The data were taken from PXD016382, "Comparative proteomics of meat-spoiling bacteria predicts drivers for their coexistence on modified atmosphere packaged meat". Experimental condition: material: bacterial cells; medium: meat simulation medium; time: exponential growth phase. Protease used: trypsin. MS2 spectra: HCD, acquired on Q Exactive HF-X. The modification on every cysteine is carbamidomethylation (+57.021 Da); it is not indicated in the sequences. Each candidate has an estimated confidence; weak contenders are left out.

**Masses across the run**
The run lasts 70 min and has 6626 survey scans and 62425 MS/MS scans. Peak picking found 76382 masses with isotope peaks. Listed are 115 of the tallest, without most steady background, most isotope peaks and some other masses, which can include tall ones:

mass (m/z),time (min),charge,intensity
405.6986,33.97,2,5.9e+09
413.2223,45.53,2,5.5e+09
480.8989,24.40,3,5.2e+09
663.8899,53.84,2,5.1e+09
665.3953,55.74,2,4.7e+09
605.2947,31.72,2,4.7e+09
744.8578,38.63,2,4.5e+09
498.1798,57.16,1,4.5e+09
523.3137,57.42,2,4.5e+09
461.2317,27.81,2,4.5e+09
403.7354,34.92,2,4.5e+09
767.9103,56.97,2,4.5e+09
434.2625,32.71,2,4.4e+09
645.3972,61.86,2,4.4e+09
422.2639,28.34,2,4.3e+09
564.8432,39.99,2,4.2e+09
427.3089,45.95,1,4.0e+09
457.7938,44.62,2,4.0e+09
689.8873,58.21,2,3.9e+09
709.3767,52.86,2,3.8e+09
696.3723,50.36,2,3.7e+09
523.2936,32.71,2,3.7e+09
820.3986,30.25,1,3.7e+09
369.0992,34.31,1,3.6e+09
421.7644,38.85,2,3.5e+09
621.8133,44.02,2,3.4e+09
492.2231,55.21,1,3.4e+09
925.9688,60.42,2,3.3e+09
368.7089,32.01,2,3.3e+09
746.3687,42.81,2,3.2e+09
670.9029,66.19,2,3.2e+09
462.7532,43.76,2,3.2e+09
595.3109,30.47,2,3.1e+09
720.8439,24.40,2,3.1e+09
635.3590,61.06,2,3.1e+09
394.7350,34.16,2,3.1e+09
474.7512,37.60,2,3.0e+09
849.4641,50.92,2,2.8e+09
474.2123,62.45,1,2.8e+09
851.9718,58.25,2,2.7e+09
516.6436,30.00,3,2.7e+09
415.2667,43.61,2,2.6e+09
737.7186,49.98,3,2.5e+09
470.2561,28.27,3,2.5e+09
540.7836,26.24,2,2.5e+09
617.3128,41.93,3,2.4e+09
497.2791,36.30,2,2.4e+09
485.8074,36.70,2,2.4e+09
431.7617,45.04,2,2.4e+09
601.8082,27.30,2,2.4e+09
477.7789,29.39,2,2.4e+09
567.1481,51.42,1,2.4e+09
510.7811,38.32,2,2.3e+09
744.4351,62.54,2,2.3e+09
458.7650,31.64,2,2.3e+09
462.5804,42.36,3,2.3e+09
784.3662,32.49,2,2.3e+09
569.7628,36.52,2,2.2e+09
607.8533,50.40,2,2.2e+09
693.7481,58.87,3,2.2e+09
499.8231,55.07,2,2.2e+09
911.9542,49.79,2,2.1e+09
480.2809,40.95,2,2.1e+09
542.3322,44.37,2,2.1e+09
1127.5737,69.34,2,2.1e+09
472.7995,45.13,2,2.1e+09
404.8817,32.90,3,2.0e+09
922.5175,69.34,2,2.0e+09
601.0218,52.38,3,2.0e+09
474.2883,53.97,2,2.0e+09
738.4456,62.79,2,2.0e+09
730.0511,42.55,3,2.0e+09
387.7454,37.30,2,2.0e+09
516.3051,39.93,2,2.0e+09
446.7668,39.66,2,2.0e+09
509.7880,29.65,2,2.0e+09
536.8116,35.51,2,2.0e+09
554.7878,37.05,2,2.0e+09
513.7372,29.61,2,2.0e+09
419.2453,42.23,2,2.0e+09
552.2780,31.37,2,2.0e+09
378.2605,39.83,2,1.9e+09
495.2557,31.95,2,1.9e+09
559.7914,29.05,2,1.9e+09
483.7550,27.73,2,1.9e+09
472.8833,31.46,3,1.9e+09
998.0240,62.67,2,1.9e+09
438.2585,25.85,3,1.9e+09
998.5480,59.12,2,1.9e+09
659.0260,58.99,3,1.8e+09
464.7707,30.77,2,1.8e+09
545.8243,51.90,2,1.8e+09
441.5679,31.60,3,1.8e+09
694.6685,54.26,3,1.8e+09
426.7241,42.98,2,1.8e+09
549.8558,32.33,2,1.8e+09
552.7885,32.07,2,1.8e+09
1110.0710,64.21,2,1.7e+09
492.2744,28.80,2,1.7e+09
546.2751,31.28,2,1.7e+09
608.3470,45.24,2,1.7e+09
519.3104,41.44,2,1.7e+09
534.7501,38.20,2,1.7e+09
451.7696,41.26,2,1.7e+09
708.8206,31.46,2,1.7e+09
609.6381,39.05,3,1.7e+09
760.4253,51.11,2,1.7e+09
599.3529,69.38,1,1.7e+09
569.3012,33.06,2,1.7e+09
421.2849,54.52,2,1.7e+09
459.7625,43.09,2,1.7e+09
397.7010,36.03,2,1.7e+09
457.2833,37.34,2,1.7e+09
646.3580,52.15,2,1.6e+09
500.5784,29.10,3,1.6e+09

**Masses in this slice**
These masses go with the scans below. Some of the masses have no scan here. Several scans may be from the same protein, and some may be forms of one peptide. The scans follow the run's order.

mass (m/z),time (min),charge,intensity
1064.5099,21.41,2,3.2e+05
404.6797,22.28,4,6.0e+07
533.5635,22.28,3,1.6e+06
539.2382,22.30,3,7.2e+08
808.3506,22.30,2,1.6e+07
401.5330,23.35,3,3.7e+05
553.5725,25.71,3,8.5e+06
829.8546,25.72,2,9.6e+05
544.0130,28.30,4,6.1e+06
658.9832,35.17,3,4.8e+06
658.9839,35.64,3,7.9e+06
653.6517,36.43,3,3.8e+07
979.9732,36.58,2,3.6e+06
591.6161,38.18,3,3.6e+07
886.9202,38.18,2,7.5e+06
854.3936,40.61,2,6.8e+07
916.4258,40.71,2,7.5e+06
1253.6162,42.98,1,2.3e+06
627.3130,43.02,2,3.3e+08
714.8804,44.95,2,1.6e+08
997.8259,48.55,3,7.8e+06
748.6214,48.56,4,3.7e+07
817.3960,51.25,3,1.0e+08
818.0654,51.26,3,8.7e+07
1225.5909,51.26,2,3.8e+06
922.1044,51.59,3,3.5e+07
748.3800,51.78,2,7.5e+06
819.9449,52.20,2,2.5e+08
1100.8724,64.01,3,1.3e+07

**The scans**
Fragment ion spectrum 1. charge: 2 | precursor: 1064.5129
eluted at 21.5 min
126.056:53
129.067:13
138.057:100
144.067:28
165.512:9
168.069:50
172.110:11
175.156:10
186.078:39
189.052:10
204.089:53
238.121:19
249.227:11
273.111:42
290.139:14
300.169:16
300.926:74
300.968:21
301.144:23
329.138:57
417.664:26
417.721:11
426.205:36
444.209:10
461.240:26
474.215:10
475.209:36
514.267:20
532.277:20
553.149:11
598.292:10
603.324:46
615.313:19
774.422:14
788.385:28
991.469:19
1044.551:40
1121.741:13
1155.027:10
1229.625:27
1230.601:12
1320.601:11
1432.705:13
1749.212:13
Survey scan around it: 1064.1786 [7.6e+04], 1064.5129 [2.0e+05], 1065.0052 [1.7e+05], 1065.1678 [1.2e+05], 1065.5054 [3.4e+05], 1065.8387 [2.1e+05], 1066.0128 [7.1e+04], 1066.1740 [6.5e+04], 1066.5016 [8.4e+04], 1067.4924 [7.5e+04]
Proposed peptides: no reliable match

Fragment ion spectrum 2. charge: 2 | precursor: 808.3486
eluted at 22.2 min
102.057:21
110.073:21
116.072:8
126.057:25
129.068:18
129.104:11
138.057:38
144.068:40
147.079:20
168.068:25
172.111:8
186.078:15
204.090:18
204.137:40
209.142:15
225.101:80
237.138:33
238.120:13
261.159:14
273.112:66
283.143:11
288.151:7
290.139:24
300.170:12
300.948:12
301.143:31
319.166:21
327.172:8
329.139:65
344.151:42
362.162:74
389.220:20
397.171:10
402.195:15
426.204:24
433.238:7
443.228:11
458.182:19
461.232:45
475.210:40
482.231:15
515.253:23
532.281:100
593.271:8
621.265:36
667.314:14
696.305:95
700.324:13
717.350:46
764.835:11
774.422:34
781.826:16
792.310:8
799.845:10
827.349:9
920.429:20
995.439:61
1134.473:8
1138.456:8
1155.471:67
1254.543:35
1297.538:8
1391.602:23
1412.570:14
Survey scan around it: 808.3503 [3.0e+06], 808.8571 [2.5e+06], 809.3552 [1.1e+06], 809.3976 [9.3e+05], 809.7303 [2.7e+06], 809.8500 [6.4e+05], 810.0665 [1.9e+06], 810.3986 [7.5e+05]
Proposed peptides:
#1 SHHVCPACGQYDGK	99%
Protein: Large ribosomal subunit protein bL32 (rpmF, A0AAW9JWX2)
Assignments: 110.073 = imm(H); 129.104 = y1-H2O; 204.137 = y2; 209.142 = internal HV-CO; 225.101 = b2; 237.138 = internal HV; 319.166 = y3; 344.151 = b3-H2O; 362.162 = b3; 397.171 = internal HVC; 433.238 = a4; 461.232 = b4; 482.231 = y4; 593.271 = y5-NH3; 621.265 = b5; 667.314 = y6; 696.305 = y12²⁺; 764.835 = y13²⁺; 799.845 = p-NH3²⁺; 827.349 = y7; 995.439 = y9; 1134.473 = b10; 1155.471 = y10; 1254.543 = y11; 1297.538 = b11; 1391.602 = y12; 1412.570 = b12

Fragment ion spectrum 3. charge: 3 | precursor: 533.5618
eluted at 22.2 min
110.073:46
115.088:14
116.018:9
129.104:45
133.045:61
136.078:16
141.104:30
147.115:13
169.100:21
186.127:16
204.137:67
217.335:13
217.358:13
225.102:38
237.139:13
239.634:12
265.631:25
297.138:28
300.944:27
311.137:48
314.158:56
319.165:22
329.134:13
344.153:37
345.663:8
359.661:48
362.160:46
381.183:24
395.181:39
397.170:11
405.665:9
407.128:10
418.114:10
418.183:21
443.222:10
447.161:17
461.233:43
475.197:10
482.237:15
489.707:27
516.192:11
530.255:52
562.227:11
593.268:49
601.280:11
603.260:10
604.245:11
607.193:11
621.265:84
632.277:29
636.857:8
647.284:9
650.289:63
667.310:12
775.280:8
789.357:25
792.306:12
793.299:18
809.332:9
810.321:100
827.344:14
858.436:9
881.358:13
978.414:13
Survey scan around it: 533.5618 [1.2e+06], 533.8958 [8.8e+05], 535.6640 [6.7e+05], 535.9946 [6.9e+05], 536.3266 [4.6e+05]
Relative to scan 2, the neutral mass is about 17.02 Da lighter. Recurring here: that scan's b2, b3, b4, b5, y2, y3 and y4. Moved by the same mass: that scan's y6 to 650.289, y7 to 810.321, y9 to 978.414.
Proposed peptides:
#1 SHHVCPACGQ(-nh3)YDGK	70%
Protein: Large ribosomal subunit protein bL32 (rpmF, A0AAW9JWX2), if the peptide is right
Assignments: 110.073 = imm(H); 129.104 = y1-H2O; 133.045 = imm(C(cam)); 136.078 = imm(Y); 141.104 = internal PA-CO; 147.115 = y1; 169.100 = internal PA; 186.127 = y2-H2O; 204.137 = y2; 225.102 = b2; 237.139 = internal HV; 297.138 = y5²⁺; 311.137 = b5²⁺; 319.165 = y3; 329.134 = internal CPA; 344.153 = b3-H2O; 359.661 = b6²⁺; 362.160 = b3; 395.181 = b7²⁺; 397.170 = internal HVC; 405.665 = y7²⁺; 443.222 = b4-H2O; 447.161 = internal GQ(-nh3)YD; 461.233 = b4; 475.197 = b8²⁺; 482.237 = y4; 489.707 = y9²⁺; 593.268 = y5; 603.260 = b5-H2O; 621.265 = b5; 632.277 = y6-H2O; 650.289 = y6; 789.357 = b7; 792.306 = y7-H2O; 793.299 = y7-NH3; 810.321 = y7; 881.358 = y8; 978.414 = y9

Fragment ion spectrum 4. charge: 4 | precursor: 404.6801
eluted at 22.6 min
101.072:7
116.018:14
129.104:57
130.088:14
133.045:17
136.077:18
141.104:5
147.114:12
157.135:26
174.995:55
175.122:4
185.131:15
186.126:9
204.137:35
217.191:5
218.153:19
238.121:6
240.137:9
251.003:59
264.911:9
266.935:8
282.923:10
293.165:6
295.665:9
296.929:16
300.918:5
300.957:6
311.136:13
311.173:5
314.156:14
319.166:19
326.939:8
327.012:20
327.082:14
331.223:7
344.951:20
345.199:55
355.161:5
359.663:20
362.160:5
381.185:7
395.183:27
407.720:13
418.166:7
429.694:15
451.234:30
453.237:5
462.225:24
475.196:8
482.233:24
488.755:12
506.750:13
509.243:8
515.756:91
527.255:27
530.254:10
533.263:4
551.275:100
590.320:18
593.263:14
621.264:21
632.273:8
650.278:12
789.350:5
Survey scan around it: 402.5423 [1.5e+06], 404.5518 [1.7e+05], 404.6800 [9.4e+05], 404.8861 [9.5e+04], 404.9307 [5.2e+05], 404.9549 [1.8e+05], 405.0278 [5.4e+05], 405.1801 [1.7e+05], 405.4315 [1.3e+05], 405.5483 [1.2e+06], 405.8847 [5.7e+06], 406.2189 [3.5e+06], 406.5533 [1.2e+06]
Same neutral mass as scan 2, at another charge and at about the same time. Shared peaks include scan 2's b3, b5, y2, y3 and y4.
Proposed peptides:
#1 SHHVCPACGQYDGK	99%
Protein: Large ribosomal subunit protein bL32 (rpmF, A0AAW9JWX2)
Assignments: 101.072 = imm(Q); 129.104 = y1-H2O; 130.088 = y1-NH3; 133.045 = imm(C(cam)); 136.077 = imm(Y); 147.114 = y1; 186.126 = y2-H2O; 204.137 = y2; 311.136 = b5²⁺; 319.166 = y3; 359.663 = b6²⁺; 362.160 = b3; 395.183 = b7²⁺; 475.196 = b8²⁺; 482.233 = y4; 593.263 = y5-NH3; 621.264 = b5; 650.278 = y6-NH3; 789.350 = b7

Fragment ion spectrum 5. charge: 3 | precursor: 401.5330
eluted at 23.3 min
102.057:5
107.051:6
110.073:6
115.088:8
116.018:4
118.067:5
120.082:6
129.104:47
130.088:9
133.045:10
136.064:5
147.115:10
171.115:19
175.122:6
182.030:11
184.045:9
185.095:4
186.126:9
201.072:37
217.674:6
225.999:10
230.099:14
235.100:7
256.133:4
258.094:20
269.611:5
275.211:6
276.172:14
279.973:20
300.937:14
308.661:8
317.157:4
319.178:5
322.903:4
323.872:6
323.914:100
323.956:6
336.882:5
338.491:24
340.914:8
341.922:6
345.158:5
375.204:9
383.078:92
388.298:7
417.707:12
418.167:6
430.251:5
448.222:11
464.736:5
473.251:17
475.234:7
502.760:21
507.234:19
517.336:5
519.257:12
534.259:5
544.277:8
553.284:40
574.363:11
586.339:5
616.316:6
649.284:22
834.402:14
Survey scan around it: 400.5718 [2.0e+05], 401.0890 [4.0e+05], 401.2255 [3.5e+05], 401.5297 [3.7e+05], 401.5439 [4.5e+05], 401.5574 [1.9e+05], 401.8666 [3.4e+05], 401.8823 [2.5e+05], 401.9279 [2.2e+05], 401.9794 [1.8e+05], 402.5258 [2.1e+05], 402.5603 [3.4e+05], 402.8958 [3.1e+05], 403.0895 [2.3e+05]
Proposed peptides:
#1 PCPNCGELKK	90%
Protein: Large ribosomal subunit protein bL32 (rpmF, A0AAW9JWX2)
Assignments: 102.057 = imm(E); 129.104 = y1-H2O; 130.088 = y1-NH3; 133.045 = imm(C(cam)); 147.115 = y1; 230.099 = a2; 258.094 = b2; 275.211 = y2; 388.298 = y3; 464.736 = y8-NH3²⁺; 473.251 = y8²⁺; 517.336 = y4; 574.363 = y5

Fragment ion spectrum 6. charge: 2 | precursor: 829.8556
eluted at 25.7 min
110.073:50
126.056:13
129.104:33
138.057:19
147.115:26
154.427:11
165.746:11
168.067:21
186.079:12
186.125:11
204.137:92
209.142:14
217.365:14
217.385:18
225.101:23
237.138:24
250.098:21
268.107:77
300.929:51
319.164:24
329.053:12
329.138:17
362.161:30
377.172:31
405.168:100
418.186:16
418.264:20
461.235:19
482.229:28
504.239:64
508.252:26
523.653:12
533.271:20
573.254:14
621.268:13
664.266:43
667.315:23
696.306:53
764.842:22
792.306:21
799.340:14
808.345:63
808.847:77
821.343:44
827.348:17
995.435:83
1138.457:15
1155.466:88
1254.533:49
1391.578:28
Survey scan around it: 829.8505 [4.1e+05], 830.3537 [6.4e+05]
Compared with scan 4, this peptide measures about 43.01 Da heavier. Shared peaks include that scan's y1, y2, y3 and y4. Moved by the same mass: that scan's b3 to 405.168, b5 to 664.266.
Proposed peptides:
#1 (carb)-SHHVCPACGQYDGK	90%
Protein: Large ribosomal subunit protein bL32 (rpmF, A0AAW9JWX2)
Assignments: 110.073 = imm(H); 129.104 = y1-H2O; 147.115 = y1; 186.125 = y2-H2O; 204.137 = y2; 209.142 = internal HV-CO; 237.138 = internal HV; 250.098 = b2-H2O; 268.107 = b2; 319.164 = y3; 377.172 = a3; 405.168 = b3; 482.229 = y4; 504.239 = b4; 664.266 = b5; 667.315 = y6; 696.306 = y12²⁺; 764.842 = y13²⁺; 821.343 = p-NH3²⁺; 827.348 = y7; 995.435 = y9; 1138.457 = y10-NH3; 1155.466 = y10; 1254.533 = y11; 1391.578 = y12

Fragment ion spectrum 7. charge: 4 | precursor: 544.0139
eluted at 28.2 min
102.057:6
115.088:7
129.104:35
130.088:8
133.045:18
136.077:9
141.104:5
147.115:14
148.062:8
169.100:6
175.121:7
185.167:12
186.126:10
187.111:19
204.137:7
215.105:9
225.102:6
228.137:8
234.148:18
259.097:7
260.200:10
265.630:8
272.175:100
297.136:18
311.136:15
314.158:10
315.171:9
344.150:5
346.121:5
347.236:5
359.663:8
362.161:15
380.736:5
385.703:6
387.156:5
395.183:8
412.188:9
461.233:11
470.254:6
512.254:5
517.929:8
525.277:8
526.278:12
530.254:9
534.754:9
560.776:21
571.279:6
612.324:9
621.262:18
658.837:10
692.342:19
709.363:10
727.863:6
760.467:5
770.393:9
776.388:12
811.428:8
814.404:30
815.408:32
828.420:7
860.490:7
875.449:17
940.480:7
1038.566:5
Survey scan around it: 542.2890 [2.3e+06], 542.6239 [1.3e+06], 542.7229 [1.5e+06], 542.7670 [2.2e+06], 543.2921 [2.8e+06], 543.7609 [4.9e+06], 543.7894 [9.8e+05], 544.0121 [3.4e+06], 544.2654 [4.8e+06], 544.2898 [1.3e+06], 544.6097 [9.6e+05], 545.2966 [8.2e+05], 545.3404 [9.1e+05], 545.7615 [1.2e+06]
Proposed peptides:
#1 SHHVCPACGQYDGKEVISK with an M+1 precursor	99%
Protein: Large ribosomal subunit protein bL32 (rpmF, A0AAW9JWX2)
Assignments: 102.057 = imm(E); 129.104 = y1-H2O; 130.088 = y1-NH3; 133.045 = imm(C(cam)); 136.077 = imm(Y); 147.115 = y1; 225.102 = b2; 234.148 = y2; 311.136 = b5²⁺; 315.171 = internal GKE; 344.150 = b3-H2O; 346.121 = internal CGQ; 347.236 = y3; 359.663 = b6²⁺; 362.161 = b3; 380.736 = y7²⁺; 395.183 = b7²⁺; 461.233 = b4; 517.929 = y14³⁺; 571.279 = y15³⁺; 612.324 = y11²⁺; 621.262 = b5; 692.342 = y12²⁺; 727.863 = y13²⁺; 760.467 = y7; 776.388 = y14²⁺; 1038.566 = y9

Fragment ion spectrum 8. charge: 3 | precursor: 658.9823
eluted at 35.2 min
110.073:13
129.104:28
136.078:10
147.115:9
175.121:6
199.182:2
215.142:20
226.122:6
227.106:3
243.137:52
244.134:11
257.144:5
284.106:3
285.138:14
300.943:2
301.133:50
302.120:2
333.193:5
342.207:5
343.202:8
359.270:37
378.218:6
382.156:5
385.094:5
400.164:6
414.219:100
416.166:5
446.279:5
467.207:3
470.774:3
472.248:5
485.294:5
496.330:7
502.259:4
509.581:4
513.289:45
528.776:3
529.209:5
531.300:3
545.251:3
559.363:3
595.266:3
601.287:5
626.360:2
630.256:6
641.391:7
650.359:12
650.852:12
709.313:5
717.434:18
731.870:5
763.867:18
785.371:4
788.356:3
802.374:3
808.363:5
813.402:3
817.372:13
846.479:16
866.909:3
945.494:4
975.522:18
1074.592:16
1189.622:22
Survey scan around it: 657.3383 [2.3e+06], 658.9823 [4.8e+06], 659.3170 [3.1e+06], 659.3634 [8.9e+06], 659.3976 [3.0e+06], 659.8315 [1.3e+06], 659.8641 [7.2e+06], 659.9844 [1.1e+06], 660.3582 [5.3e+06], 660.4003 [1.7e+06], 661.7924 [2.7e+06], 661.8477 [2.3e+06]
Proposed peptides:
#1 LEVP(ox)GM(ox)NPCPNCGELKK	35%
Protein: Large ribosomal subunit protein bL32 (rpmF, A0AAW9JWX2), if the peptide is right
Assignments: 129.104 = y1-H2O; 147.115 = y1; 215.142 = a2; 243.137 = b2; 342.207 = b3; 545.251 = y14³⁺; 785.371 = y14-CH4SO²⁺; 808.363 = y14-H2O²⁺; 817.372 = y14²⁺; 866.909 = y15²⁺; 945.494 = y8

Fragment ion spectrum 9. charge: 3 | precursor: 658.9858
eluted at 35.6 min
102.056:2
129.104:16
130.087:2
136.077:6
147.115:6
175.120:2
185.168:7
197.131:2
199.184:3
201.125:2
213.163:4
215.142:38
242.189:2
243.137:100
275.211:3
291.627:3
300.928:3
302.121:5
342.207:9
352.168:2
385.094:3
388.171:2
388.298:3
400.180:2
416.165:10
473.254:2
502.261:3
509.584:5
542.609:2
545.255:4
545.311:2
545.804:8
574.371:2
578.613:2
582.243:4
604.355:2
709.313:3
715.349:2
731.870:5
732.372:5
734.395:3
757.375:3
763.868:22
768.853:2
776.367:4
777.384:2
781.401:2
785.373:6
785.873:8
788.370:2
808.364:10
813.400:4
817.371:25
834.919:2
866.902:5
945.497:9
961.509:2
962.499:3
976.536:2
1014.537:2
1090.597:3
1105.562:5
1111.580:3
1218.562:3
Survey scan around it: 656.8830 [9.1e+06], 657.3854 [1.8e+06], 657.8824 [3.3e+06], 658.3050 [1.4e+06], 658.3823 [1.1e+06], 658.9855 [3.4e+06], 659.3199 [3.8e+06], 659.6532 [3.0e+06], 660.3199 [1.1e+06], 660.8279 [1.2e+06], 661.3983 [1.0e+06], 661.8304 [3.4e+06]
Relative to scan 5, this peptide measures about 772.36 Da heavier. The peaks in common include scan 5's y1, y2, y3, y5 and y8²⁺.
Proposed peptides:
#1 LEVPGM(ox)NP(ox)CPNCGELKK	55%
#2 LEVP(ox)GM(ox)NPCPNCGELKK	20%
Positional isomers that this scan does not fully resolve.
Protein: Large ribosomal subunit protein bL32 (rpmF, A0AAW9JWX2), if the peptide is right
Assignments under the best match: 102.056 = imm(E); 129.104 = y1-H2O; 130.087 = y1-NH3; 147.115 = y1; 197.131 = internal VP; 215.142 = a2; 242.189 = internal LK; 243.137 = b2; 275.211 = y2; 302.121 = internal PGM(ox); 342.207 = b3; 388.298 = y3; 416.165 = internal PGM(ox)N; 473.254 = y8²⁺; 574.371 = y5; 734.395 = y6; 757.375 = b7; 768.853 = y13²⁺; 785.373 = y14-CH4SO²⁺; 785.873 = y14-CH4SO²⁺ 13C; 808.364 = y14-H2O²⁺; 817.371 = y14²⁺; 866.902 = y15²⁺; 945.497 = y8; 1218.562 = y10

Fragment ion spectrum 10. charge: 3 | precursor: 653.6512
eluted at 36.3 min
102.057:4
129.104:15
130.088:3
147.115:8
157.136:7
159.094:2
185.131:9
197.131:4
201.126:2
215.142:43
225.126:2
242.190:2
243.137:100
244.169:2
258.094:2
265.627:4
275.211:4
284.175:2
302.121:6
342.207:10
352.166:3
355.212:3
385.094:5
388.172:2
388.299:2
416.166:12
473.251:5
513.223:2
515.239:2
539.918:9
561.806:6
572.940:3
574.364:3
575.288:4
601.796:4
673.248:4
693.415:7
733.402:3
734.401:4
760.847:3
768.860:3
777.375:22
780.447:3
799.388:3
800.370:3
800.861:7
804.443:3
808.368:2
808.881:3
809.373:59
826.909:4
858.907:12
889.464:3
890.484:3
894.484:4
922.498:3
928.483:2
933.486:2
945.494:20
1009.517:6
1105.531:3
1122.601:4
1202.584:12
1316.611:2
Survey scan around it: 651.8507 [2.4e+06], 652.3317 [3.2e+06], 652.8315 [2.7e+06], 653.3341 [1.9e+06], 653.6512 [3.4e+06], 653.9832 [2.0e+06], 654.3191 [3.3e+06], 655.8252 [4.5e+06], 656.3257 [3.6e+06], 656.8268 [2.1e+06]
Relative to scan 5, this peptide measures about 756.35 Da heavier. Shared peaks include that scan's y1, y2, y3, y5 and y8²⁺.
Proposed peptides:
#1 LEVPGM(ox)NPCPNCGELKK	99%
Protein: Large ribosomal subunit protein bL32 (rpmF, A0AAW9JWX2)
Assignments: 102.057 = imm(E); 129.104 = y1-H2O; 130.088 = y1-NH3; 147.115 = y1; 197.131 = internal VP; 215.142 = a2; 225.126 = b2-H2O; 242.190 = internal LK; 243.137 = b2; 258.094 = internal PC; 275.211 = y2; 302.121 = internal PGM(ox); 342.207 = b3; 388.299 = y3; 416.166 = internal PGM(ox)N; 473.251 = y8²⁺; 513.223 = internal PGM(ox)NP; 539.918 = y14³⁺; 572.940 = y15³⁺; 574.364 = y5; 601.796 = y10²⁺; 673.248 = internal PGM(ox)NPC; 734.401 = y6; 760.847 = y13²⁺; 777.375 = y14-CH4SO²⁺; 800.370 = y14-H2O²⁺; 800.861 = y14-NH3²⁺; 809.373 = y14²⁺; 826.909 = y15-CH4SO²⁺; 858.907 = y15²⁺; 945.494 = y8; 1105.531 = y9; 1202.584 = y10

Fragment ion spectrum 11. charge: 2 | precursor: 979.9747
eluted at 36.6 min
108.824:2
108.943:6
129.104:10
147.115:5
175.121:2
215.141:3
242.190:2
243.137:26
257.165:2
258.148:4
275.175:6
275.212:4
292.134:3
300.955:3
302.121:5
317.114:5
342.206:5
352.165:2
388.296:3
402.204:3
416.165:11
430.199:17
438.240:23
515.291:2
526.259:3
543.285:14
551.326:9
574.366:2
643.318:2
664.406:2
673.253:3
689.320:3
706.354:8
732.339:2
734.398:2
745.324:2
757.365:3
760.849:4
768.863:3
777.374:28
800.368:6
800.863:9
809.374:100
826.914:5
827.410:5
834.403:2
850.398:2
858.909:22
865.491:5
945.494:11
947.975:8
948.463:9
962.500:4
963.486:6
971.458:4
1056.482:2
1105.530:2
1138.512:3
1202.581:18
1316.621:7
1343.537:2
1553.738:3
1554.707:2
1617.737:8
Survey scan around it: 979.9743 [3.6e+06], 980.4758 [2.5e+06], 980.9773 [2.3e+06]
Same neutral mass as scan 10, at another charge and at about the same time. Shared peaks include scan 10's y5, y6, y8, y9, y10, y13²⁺, y14²⁺ and y15²⁺.
Proposed peptides:
#1 LEVPGM(ox)NPCPNCGELKK	99%
Protein: Large ribosomal subunit protein bL32 (rpmF, A0AAW9JWX2)
Assignments: 129.104 = y1-H2O; 147.115 = y1; 215.141 = a2; 242.190 = internal LK; 243.137 = b2; 275.212 = y2; 302.121 = internal PGM(ox); 342.206 = b3; 388.296 = y3; 416.165 = internal PGM(ox)N; 574.366 = y5; 643.318 = b6; 673.253 = internal PGM(ox)NPC; 732.339 = y12²⁺; 734.398 = y6; 757.365 = b7; 760.849 = y13²⁺; 777.374 = y14-CH4SO²⁺; 800.368 = y14-H2O²⁺; 800.863 = y14-NH3²⁺; 809.374 = y14²⁺; 826.914 = y15-CH4SO²⁺; 827.410 = y15-CH4SO²⁺ 13C; 850.398 = y15-NH3²⁺; 858.909 = y15²⁺; 945.494 = y8; 947.975 = p-CH4SO²⁺; 971.458 = p-NH3²⁺; 1105.530 = y9; 1202.581 = y10; 1316.621 = y11; 1553.738 = y14-CH4SO; 1617.737 = y14

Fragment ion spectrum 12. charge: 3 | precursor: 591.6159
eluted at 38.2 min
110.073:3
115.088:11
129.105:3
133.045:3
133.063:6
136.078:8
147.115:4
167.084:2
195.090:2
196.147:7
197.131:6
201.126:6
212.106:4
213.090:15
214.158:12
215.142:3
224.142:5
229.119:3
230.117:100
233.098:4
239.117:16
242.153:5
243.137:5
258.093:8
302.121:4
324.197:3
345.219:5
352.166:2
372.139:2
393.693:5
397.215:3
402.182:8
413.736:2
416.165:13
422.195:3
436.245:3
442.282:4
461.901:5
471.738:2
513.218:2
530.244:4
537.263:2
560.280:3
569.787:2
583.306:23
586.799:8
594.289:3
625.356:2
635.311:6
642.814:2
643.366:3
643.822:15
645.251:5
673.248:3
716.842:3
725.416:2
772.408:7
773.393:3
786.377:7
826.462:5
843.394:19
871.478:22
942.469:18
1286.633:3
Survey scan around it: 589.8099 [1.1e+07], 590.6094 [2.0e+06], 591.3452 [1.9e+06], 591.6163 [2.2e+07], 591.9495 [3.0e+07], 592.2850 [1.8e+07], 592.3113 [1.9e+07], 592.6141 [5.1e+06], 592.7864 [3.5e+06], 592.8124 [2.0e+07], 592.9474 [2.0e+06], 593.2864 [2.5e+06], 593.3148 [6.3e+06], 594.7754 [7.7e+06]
Proposed peptides:
#1 THYKLEVPGM(ox)NPCPN	85%
#2 THYKLEVP(ox)GMNPCPN	10%
Positional isomers that this scan does not fully resolve.
Protein: Large ribosomal subunit protein bL32 (rpmF, A0AAW9JWX2)
Assignments under the best match: 110.073 = imm(H); 133.045 = imm(C(cam)); 133.063 = y1; 136.078 = imm(Y); 197.131 = internal VP; 201.126 = internal EV-CO; 212.106 = y2-H2O; 213.090 = y2-NH3; 215.142 = internal LE-CO; 229.119 = internal EV; 230.117 = y2; 239.117 = b2; 243.137 = internal LE; 258.093 = internal PC; 302.121 = internal PGM(ox); 372.139 = y3-H2O; 402.182 = b3; 416.165 = internal PGM(ox)N; 436.245 = b7²⁺; 513.218 = internal PGM(ox)NP; 586.799 = b10²⁺; 625.356 = b5-H2O; 635.311 = b11-NH3²⁺; 643.366 = b5; 643.822 = b11²⁺; 673.248 = internal PGM(ox)NPC; 772.408 = b6; 871.478 = b7; 1286.633 = b11

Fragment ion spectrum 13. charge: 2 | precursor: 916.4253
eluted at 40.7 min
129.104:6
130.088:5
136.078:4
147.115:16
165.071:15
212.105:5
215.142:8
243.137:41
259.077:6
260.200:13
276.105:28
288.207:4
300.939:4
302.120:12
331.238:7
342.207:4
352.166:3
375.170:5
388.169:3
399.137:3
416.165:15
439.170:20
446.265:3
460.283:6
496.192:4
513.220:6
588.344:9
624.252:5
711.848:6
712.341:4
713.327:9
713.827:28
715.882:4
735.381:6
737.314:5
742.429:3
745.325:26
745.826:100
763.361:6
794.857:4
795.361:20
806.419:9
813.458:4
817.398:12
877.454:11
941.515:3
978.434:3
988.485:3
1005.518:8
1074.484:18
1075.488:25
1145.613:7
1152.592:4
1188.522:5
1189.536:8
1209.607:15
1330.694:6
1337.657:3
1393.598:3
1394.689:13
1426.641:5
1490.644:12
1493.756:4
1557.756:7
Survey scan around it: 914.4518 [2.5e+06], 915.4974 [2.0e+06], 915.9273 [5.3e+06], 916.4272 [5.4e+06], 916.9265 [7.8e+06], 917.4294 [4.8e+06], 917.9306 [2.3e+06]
Proposed peptides:
#1 LEVPGM(ox)NPCPNCGELK with an M+1 precursor	90%
#2 LEVP(ox)GMNPCPNCGELK with an M+1 precursor	5%
Positional isomers that this scan does not fully resolve.
Protein: Large ribosomal subunit protein bL32 (rpmF, A0AAW9JWX2)
Assignments under the best match: 129.104 = y1-H2O; 130.088 = y1-NH3; 147.115 = y1; 215.142 = a2; 243.137 = b2; 260.200 = y2; 302.120 = internal PGM(ox); 342.207 = b3; 416.165 = internal PGM(ox)N; 446.265 = y4; 513.220 = internal PGM(ox)NP; 713.327 = y13-CH4SO²⁺; 713.827 = y13-CH4SO²⁺ 13C; 745.325 = y13²⁺; 745.826 = y13²⁺ 13C; 794.857 = y14²⁺; 795.361 = y14²⁺ 13C; 817.398 = y7; 1074.484 = y9; 1075.488 = y9 13C; 1188.522 = y10

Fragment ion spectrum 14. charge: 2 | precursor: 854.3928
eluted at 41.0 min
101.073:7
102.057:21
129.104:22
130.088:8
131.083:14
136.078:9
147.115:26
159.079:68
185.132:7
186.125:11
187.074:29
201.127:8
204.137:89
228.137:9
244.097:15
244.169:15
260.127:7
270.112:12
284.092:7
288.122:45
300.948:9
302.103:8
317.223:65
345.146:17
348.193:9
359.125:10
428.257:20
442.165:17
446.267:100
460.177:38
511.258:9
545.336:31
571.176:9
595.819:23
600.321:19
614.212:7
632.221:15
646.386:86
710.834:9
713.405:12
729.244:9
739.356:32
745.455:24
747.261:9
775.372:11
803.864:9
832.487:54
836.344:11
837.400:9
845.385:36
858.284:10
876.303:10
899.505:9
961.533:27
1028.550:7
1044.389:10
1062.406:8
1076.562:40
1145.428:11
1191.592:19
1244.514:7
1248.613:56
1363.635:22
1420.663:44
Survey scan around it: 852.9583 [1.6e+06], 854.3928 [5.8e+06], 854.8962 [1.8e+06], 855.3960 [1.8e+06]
Proposed peptides:
#1 TGEGDGDDESVTVELGK	99%
Protein: TerD family protein (RAK27_13140, A0AAW9K838)
Assignments: 102.057 = imm(E); 129.104 = y1-H2O; 130.088 = y1-NH3; 131.083 = a2; 147.115 = y1; 159.079 = b2; 186.125 = y2-H2O; 187.074 = internal GE; 201.127 = internal VT; 204.137 = y2; 244.097 = internal GEG; 260.127 = a3; 270.112 = b3-H2O; 284.092 = internal EGD-H2O; 288.122 = b3; 302.103 = internal EGD; 317.223 = y3; 345.146 = b4; 359.125 = internal GEGD; 428.257 = y4-H2O; 442.165 = b5-H2O; 446.267 = y4; 460.177 = b5; 545.336 = y5; 614.212 = b7-H2O; 632.221 = b7; 646.386 = y6; 710.834 = y14²⁺; 729.244 = b8-H2O; 745.455 = y7; 803.864 = y16²⁺; 832.487 = y8; 845.385 = p-H2O²⁺; 858.284 = b9-H2O; 876.303 = b9; 961.533 = y9; 1044.389 = b11-H2O; 1062.406 = b11; 1076.562 = y10; 1145.428 = b12-H2O; 1191.592 = y11; 1244.514 = b13-H2O; 1248.613 = y12; 1363.635 = y13; 1420.663 = y14

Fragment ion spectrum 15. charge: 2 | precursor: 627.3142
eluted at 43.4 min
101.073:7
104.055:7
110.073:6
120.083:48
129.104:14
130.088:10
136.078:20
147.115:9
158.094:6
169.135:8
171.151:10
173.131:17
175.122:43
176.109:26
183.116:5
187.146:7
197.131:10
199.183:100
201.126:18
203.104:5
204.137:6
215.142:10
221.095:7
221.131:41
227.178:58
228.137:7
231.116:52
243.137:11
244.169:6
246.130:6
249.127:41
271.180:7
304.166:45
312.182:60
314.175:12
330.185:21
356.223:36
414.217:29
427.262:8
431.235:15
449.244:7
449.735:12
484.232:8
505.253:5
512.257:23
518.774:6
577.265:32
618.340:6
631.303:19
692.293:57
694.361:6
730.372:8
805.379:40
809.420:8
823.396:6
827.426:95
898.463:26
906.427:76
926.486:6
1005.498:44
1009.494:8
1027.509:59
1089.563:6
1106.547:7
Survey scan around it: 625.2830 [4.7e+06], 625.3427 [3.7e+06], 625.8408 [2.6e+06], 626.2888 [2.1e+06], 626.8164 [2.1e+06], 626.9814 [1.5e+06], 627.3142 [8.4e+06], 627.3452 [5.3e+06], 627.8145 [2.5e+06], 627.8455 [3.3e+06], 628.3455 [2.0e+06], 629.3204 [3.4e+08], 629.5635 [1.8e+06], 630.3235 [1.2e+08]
Proposed peptides:
#1 FTVTIDSADER	99%
Protein: TerD family protein (RAK27_13140, A0AAW9K838)
Assignments: 120.083 = imm(F); 158.094 = y1-NH3; 173.131 = internal TV-CO; 175.122 = y1; 183.116 = internal TV-H2O; 187.146 = internal TI-CO; 197.131 = internal TI-H2O; 201.126 = internal TV; 215.142 = internal TI; 221.131 = a2; 231.116 = b2-H2O; 249.127 = b2; 304.166 = y2; 330.185 = b3-H2O; 431.235 = b4-H2O; 449.244 = b4; 577.265 = y5; 692.293 = y6; 805.379 = y7; 906.427 = y8; 1005.498 = y9; 1106.547 = y10

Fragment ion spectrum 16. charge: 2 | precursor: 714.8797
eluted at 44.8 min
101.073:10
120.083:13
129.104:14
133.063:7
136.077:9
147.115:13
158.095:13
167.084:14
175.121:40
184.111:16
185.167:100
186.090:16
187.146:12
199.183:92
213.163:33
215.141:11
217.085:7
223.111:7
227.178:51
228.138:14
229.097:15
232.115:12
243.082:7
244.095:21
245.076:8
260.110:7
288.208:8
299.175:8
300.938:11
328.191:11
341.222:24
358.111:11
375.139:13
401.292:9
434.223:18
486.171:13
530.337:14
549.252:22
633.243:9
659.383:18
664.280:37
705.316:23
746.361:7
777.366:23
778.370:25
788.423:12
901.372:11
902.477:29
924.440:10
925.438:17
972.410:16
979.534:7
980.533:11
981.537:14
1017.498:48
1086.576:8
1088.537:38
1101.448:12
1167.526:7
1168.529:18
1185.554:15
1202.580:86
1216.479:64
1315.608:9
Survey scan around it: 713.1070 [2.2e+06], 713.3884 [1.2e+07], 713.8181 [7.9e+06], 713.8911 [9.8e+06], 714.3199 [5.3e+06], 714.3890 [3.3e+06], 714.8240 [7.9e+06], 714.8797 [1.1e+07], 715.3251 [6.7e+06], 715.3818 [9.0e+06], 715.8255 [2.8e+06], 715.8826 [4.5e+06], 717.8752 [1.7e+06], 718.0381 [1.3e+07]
Proposed peptides:
#1 ILNADNEEELIR	99%
Protein: TerD family protein (RAK27_13140, A0AAW9K838)
Assignments: 158.095 = y1-NH3; 175.121 = y1; 199.183 = a2; 227.178 = b2; 288.208 = y2; 299.175 = internal LNA; 341.222 = b3; 401.292 = y3; 530.337 = y4; 659.383 = y5; 788.423 = y6; 902.477 = y7; 1017.498 = y8; 1088.537 = y9; 1185.554 = y10-NH3; 1202.580 = y10

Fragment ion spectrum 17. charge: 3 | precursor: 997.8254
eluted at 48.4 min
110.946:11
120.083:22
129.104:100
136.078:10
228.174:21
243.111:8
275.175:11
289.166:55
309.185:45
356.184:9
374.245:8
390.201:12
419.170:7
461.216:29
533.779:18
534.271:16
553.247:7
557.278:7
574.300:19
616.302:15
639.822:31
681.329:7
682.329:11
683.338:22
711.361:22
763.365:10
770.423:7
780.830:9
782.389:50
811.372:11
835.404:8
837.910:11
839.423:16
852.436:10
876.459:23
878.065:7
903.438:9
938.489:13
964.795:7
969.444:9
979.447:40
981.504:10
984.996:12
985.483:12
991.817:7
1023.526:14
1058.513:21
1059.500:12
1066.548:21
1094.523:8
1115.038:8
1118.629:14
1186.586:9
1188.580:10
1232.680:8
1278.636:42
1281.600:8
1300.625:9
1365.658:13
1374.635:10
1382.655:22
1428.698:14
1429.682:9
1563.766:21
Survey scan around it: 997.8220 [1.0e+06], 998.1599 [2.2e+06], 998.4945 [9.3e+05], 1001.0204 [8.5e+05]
Proposed peptides:
#1 VKSDADFIFYNQPTSPDGAVQHLGDNR	99%
Protein: TerD family protein (RAK27_13140, A0AAW9K838)
Assignments: 120.083 = imm(F); 136.078 = imm(Y); 228.174 = b2; 243.111 = internal NQ; 289.166 = y2; 356.184 = y6²⁺; 461.216 = y4; 533.779 = y10²⁺; 553.247 = internal FYNQ; 557.278 = y5-NH3; 574.300 = y5; 616.302 = b6; 639.822 = y12²⁺; 683.338 = y13²⁺; 711.361 = y6; 763.365 = b7; 782.389 = y15²⁺; 837.910 = y16-NH3²⁺; 839.423 = y7; 876.459 = b8; 903.438 = y17²⁺; 938.489 = y8; 964.795 = y26³⁺; 991.817 = p-H2O³⁺; 1023.526 = b9; 1058.513 = y19²⁺; 1066.548 = y10; 1115.038 = y20²⁺; 1186.586 = b10; 1188.580 = y21²⁺; 1278.636 = y12; 1281.600 = y23²⁺; 1300.625 = b11; 1365.658 = y13; 1382.655 = y25²⁺; 1428.698 = b12; 1563.766 = y15

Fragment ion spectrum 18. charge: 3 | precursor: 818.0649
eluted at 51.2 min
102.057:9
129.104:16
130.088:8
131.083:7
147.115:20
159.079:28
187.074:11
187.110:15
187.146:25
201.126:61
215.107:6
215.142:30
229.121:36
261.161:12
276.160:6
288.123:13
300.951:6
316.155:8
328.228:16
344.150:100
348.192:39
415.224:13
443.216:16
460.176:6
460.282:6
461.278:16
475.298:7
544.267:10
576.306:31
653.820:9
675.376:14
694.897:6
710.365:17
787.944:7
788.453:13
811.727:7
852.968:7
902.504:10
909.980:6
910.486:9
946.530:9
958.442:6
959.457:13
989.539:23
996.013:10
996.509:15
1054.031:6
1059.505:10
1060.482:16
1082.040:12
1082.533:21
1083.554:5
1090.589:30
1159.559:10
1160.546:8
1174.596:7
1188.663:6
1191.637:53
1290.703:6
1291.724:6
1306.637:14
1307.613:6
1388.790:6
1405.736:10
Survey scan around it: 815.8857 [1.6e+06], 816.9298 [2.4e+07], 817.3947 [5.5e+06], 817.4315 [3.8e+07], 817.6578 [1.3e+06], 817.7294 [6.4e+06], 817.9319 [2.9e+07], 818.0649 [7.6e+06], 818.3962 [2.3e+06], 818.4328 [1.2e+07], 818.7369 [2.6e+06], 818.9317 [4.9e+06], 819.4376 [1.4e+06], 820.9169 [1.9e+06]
Proposed peptides:
#1 TGEGDGDDESVTVELGKVDSAIEK with an M+2 precursor	90%
Protein: TerD family protein (RAK27_13140, A0AAW9K838)
Assignments: 102.057 = imm(E); 129.104 = y1-H2O; 130.088 = y1-NH3; 131.083 = a2; 147.115 = y1; 159.079 = b2; 276.160 = y2; 288.123 = b3; 460.176 = b5; 460.282 = y4; 694.897 = y13²⁺; 787.944 = y15²⁺; 811.727 = p-NH3³⁺; 909.980 = y17²⁺; 910.486 = y17²⁺ 13C; 946.530 = y9; 996.013 = y19²⁺; 996.509 = y19²⁺ 13C; 1082.040 = y21²⁺; 1082.533 = y21²⁺ 13C; 1188.663 = y11; 1388.790 = y13

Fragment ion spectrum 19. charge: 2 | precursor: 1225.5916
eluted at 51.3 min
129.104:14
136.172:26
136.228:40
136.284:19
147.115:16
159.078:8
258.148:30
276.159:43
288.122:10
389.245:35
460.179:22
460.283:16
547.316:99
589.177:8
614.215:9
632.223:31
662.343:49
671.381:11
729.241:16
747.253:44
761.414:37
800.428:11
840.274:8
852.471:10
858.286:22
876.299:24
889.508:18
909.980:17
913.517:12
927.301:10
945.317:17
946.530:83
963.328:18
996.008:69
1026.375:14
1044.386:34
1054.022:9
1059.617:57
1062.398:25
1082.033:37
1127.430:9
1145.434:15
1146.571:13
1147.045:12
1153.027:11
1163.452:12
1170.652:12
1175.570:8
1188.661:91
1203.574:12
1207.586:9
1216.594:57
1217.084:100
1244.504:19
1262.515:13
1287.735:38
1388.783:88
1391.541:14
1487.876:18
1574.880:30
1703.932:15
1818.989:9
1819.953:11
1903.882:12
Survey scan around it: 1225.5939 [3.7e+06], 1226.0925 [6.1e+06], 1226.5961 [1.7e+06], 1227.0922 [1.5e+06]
Compared with scan 14, the neutral mass is about 742.40 Da heavier. The peaks in common include that scan's b2, b3, b5, b7, b9, b11 and y1. Moved by the same mass: scan 14's y2 to 946.530 (y9 here), y3 to 1059.617 (y10 here), y4 to 1188.661 (y11 here), y5 to 1287.735 (y12 here), y6 to 1388.783 (y13 here).
Proposed peptides:
#1 TGEGDGDDESVTVELGKVDSAIEK	99%
Protein: TerD family protein (RAK27_13140, A0AAW9K838)
Assignments: 129.104 = y1-H2O; 147.115 = y1; 159.078 = b2; 258.148 = y2-H2O; 276.159 = y2; 288.122 = b3; 389.245 = y3; 460.179 = b5; 460.283 = y4; 547.316 = y5; 614.215 = b7-H2O; 632.223 = b7; 662.343 = y6; 729.241 = b8-H2O; 747.253 = b8; 761.414 = y7; 852.471 = y16²⁺; 858.286 = b9-H2O; 876.299 = b9; 889.508 = y8; 909.980 = y17²⁺; 945.317 = b10-H2O; 946.530 = y9; 963.328 = b10; 996.008 = y19²⁺; 1044.386 = b11-H2O; 1059.617 = y10; 1062.398 = b11; 1082.033 = y21²⁺; 1145.434 = b12-H2O; 1163.452 = b12; 1170.652 = y11-H2O; 1188.661 = y11; 1216.594 = p-H2O²⁺; 1217.084 = p-NH3²⁺; 1244.504 = b13-H2O; 1262.515 = b13; 1287.735 = y12; 1388.783 = y13; 1574.880 = y15; 1703.932 = y16; 1903.882 = b19

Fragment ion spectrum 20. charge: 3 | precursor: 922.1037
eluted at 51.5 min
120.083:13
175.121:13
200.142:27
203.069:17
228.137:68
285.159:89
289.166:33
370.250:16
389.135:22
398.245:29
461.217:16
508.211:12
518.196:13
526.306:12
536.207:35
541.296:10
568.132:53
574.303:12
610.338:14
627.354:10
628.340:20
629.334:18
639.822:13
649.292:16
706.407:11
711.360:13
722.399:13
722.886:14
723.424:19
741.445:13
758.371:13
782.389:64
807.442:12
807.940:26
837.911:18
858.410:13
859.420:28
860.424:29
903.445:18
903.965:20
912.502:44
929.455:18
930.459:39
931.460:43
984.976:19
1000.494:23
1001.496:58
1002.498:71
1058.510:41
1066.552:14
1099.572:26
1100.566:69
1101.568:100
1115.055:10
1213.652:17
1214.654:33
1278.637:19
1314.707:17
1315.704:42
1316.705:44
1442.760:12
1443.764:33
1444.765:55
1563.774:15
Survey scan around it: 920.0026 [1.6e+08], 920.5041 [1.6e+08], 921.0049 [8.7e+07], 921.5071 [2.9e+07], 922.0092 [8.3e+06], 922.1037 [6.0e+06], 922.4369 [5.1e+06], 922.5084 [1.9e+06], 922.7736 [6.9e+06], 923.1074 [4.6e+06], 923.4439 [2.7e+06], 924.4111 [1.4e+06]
Against scan 17, the neutral mass is about 227.17 Da lighter. Shared peaks include scan 17's y10, y12, y12²⁺, y15, y15²⁺, y17²⁺, y19²⁺ and y20²⁺. Shifted by that mass: scan 17's b6 to 389.135 (b4 here), b7 to 536.207 (b5 here), b8 to 649.292 (b6 here).
Proposed peptides:
#1 SDADFIFYNQPTSPDGAVQHLGDNR	99%
Protein: TerD family protein (RAK27_13140, A0AAW9K838)
Assignments: 120.083 = imm(F); 175.121 = y1; 203.069 = b2; 228.137 = internal GAV; 289.166 = y2; 389.135 = b4; 461.217 = y4; 508.211 = a5; 518.196 = b5-H2O; 536.207 = b5; 574.303 = y5; 639.822 = y12²⁺; 649.292 = b6; 711.360 = y6; 782.389 = y15²⁺; 837.911 = y16-NH3²⁺; 903.445 = y17²⁺; 984.976 = y18²⁺; 1058.510 = y19²⁺; 1066.552 = y10; 1115.055 = y20²⁺; 1278.637 = y12; 1563.774 = y15

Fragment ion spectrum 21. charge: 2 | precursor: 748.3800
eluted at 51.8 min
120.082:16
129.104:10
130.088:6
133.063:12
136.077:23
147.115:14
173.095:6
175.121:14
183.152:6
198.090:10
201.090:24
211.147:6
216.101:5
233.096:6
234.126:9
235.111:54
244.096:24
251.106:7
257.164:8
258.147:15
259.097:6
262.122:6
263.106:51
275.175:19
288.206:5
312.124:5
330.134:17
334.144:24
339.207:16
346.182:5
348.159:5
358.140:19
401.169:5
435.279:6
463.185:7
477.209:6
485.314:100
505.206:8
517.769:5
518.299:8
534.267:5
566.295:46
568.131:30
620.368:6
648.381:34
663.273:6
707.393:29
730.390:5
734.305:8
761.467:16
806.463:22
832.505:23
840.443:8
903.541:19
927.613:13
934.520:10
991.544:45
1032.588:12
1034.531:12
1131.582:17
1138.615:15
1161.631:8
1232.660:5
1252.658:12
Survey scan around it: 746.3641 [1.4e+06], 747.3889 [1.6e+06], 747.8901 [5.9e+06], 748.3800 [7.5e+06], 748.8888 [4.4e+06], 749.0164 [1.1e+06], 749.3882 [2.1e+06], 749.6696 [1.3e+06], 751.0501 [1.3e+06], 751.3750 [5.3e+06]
Proposed peptides:
#1 N(deam)QNFGQVSNAFIR	85%
#2 NQ(deam)NFGQVSNAFIR	15%
Positional isomers that this scan does not fully resolve.
Protein: TerD family protein (RAK27_13140, A0AAW9K838)
Assignments under the best match: 120.082 = imm(F); 175.121 = y1; 216.101 = a2; 244.096 = b2; 288.206 = y2; 358.140 = b3; 435.279 = y3; 505.206 = b4; 707.393 = y6; 806.463 = y7; 934.520 = y8; 991.544 = y9; 1138.615 = y10; 1252.658 = y11

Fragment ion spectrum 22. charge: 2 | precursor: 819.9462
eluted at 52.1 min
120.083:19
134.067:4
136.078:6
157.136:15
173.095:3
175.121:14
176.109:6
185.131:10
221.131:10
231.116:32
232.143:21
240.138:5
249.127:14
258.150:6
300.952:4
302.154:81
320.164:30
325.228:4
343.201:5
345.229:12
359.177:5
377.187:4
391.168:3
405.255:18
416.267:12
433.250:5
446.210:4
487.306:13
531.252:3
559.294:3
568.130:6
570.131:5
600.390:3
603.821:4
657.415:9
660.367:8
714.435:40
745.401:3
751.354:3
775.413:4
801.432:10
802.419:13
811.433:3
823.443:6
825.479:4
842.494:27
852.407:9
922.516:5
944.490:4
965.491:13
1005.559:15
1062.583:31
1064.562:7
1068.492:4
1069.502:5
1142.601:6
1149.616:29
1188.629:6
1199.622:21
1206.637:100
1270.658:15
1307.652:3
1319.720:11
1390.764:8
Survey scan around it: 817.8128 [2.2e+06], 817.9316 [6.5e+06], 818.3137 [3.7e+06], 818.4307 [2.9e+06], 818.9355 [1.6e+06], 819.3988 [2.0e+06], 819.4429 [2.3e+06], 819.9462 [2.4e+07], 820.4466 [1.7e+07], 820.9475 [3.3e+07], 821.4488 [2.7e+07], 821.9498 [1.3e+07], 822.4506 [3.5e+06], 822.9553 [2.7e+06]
Proposed peptides:
#1 FTAIGSGYQGGLAALGR	99%
Protein: TerD family protein (RAK27_13140, A0AAW9K838)
Assignments: 120.083 = imm(F); 136.078 = imm(Y); 157.136 = internal AI-CO; 173.095 = internal TA; 175.121 = y1; 185.131 = internal AI; 221.131 = a2; 231.116 = b2-H2O; 232.143 = y2; 240.138 = internal IGS-H2O; 249.127 = b2; 258.150 = internal IGS; 302.154 = b3-H2O; 320.164 = b3; 343.201 = internal TAIG; 345.229 = y3; 405.255 = a4; 416.267 = y4; 433.250 = b4; 487.306 = y5; 559.294 = b6-H2O; 600.390 = y6; 603.821 = y13²⁺; 657.415 = y7; 660.367 = y14²⁺; 714.435 = y8; 811.433 = p-NH3²⁺; 842.494 = y9; 1005.559 = y10; 1062.583 = y11; 1149.616 = y12; 1188.629 = y13-H2O; 1206.637 = y13; 1319.720 = y14; 1390.764 = y15

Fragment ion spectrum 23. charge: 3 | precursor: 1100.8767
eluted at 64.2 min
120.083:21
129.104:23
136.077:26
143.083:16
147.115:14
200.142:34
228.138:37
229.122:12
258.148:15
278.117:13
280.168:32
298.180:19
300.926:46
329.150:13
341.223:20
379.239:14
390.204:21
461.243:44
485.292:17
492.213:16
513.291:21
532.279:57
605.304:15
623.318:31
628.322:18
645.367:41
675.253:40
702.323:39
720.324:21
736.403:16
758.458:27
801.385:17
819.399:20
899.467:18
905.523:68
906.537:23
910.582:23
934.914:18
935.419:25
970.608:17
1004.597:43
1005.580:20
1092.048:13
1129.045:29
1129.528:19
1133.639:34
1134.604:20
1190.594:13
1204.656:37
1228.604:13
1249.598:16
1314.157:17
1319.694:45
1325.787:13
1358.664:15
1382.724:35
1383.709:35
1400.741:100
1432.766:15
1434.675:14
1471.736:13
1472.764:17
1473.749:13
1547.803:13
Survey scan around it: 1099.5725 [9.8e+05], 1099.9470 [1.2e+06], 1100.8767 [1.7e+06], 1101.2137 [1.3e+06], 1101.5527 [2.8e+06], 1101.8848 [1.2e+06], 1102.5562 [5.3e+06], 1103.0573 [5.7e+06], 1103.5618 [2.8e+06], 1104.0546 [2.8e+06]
Proposed peptides:
#1 VGLGWDTNKYDGQGDFDLDAEVFLLAANEK	99%
Protein: TerD family protein (RAK27_13140, A0AAW9K838)
Assignments: 120.083 = imm(F); 129.104 = a2; 136.077 = imm(Y); 147.115 = y1; 228.138 = internal GLG; 258.148 = y2-H2O; 390.204 = y3; 461.243 = y4; 485.292 = a5; 513.291 = b5; 532.279 = y5; 628.322 = b6; 645.367 = y6; 758.458 = y7; 905.523 = y8; 934.914 = b17²⁺; 935.419 = b17²⁺ 13C; 1004.597 = y9; 1133.639 = y10; 1204.656 = y11; 1249.598 = b11; 1319.694 = y12; 1432.766 = y13; 1434.675 = b13; 1547.803 = y14

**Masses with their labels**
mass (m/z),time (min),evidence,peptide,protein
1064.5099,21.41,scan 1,not assigned,-
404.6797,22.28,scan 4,SHHVCPACGQYDGK,rpmF
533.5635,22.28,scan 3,SHHVCPACGQ(-nh3)YDGK (uncertain),"rpmF, if the peptide is right"
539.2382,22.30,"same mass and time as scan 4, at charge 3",SHHVCPACGQYDGK,rpmF
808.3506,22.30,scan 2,SHHVCPACGQYDGK,rpmF
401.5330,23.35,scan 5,PCPNCGELKK,rpmF
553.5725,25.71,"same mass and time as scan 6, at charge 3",(carb)-SHHVCPACGQYDGK,rpmF
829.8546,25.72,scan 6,(carb)-SHHVCPACGQYDGK,rpmF
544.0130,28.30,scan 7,SHHVCPACGQYDGKEVISK with an M+1 precursor,rpmF
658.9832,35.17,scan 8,LEVP(ox)GM(ox)NPCPNCGELKK (only a guess),"rpmF, if the peptide is right"
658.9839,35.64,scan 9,LEVPGM(ox)NP(ox)CPNCGELKK (uncertain),"rpmF, if the peptide is right"
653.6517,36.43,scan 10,LEVPGM(ox)NPCPNCGELKK,rpmF
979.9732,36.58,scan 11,LEVPGM(ox)NPCPNCGELKK,rpmF
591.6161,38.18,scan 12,THYKLEVPGM(ox)NPCPN (site uncertain),rpmF
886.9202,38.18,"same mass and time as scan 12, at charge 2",THYKLEVPGM(ox)NPCPN (site uncertain),rpmF
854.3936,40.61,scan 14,TGEGDGDDESVTVELGK,TerD family protein (A0AAW9K838)
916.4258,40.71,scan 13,LEVPGM(ox)NPCPNCGELK with an M+1 precursor (site uncertain),rpmF
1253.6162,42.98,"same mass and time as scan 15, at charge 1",FTVTIDSADER,TerD family protein (A0AAW9K838)
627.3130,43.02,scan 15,FTVTIDSADER,TerD family protein (A0AAW9K838)
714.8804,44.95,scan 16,ILNADNEEELIR,TerD family protein (A0AAW9K838)
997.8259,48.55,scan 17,VKSDADFIFYNQPTSPDGAVQHLGDNR,TerD family protein (A0AAW9K838)
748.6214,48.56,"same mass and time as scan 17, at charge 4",VKSDADFIFYNQPTSPDGAVQHLGDNR,TerD family protein (A0AAW9K838)
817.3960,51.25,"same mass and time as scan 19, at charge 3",TGEGDGDDESVTVELGKVDSAIEK,TerD family protein (A0AAW9K838)
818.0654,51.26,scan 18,TGEGDGDDESVTVELGKVDSAIEK with an M+2 precursor,TerD family protein (A0AAW9K838)
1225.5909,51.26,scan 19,TGEGDGDDESVTVELGKVDSAIEK,TerD family protein (A0AAW9K838)
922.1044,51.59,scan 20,SDADFIFYNQPTSPDGAVQHLGDNR,TerD family protein (A0AAW9K838)
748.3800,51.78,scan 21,N(deam)QNFGQVSNAFIR (site uncertain),TerD family protein (A0AAW9K838)
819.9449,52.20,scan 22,FTAIGSGYQGGLAALGR,TerD family protein (A0AAW9K838)
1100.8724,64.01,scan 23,VGLGWDTNKYDGQGDFDLDAEVFLLAANEK,TerD family protein (A0AAW9K838)

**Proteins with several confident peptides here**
- Scans 2, 4, 5, 6, 7, 10, 11, 12 and 13: 6 peptides of Large ribosomal subunit protein bL32 (rpmF, A0AAW9JWX2). These scans cover residues 18-57 of its 59 residues. Scans 3, 8 and 9 may belong here too.
- Scans 14, 15, 16, 17, 18, 19, 20, 21, 22 and 23: 9 peptides of TerD family protein (RAK27_13140, A0AAW9K838). These scans cover residues 25-105, 108-143 and 170-186 of its 193 residues.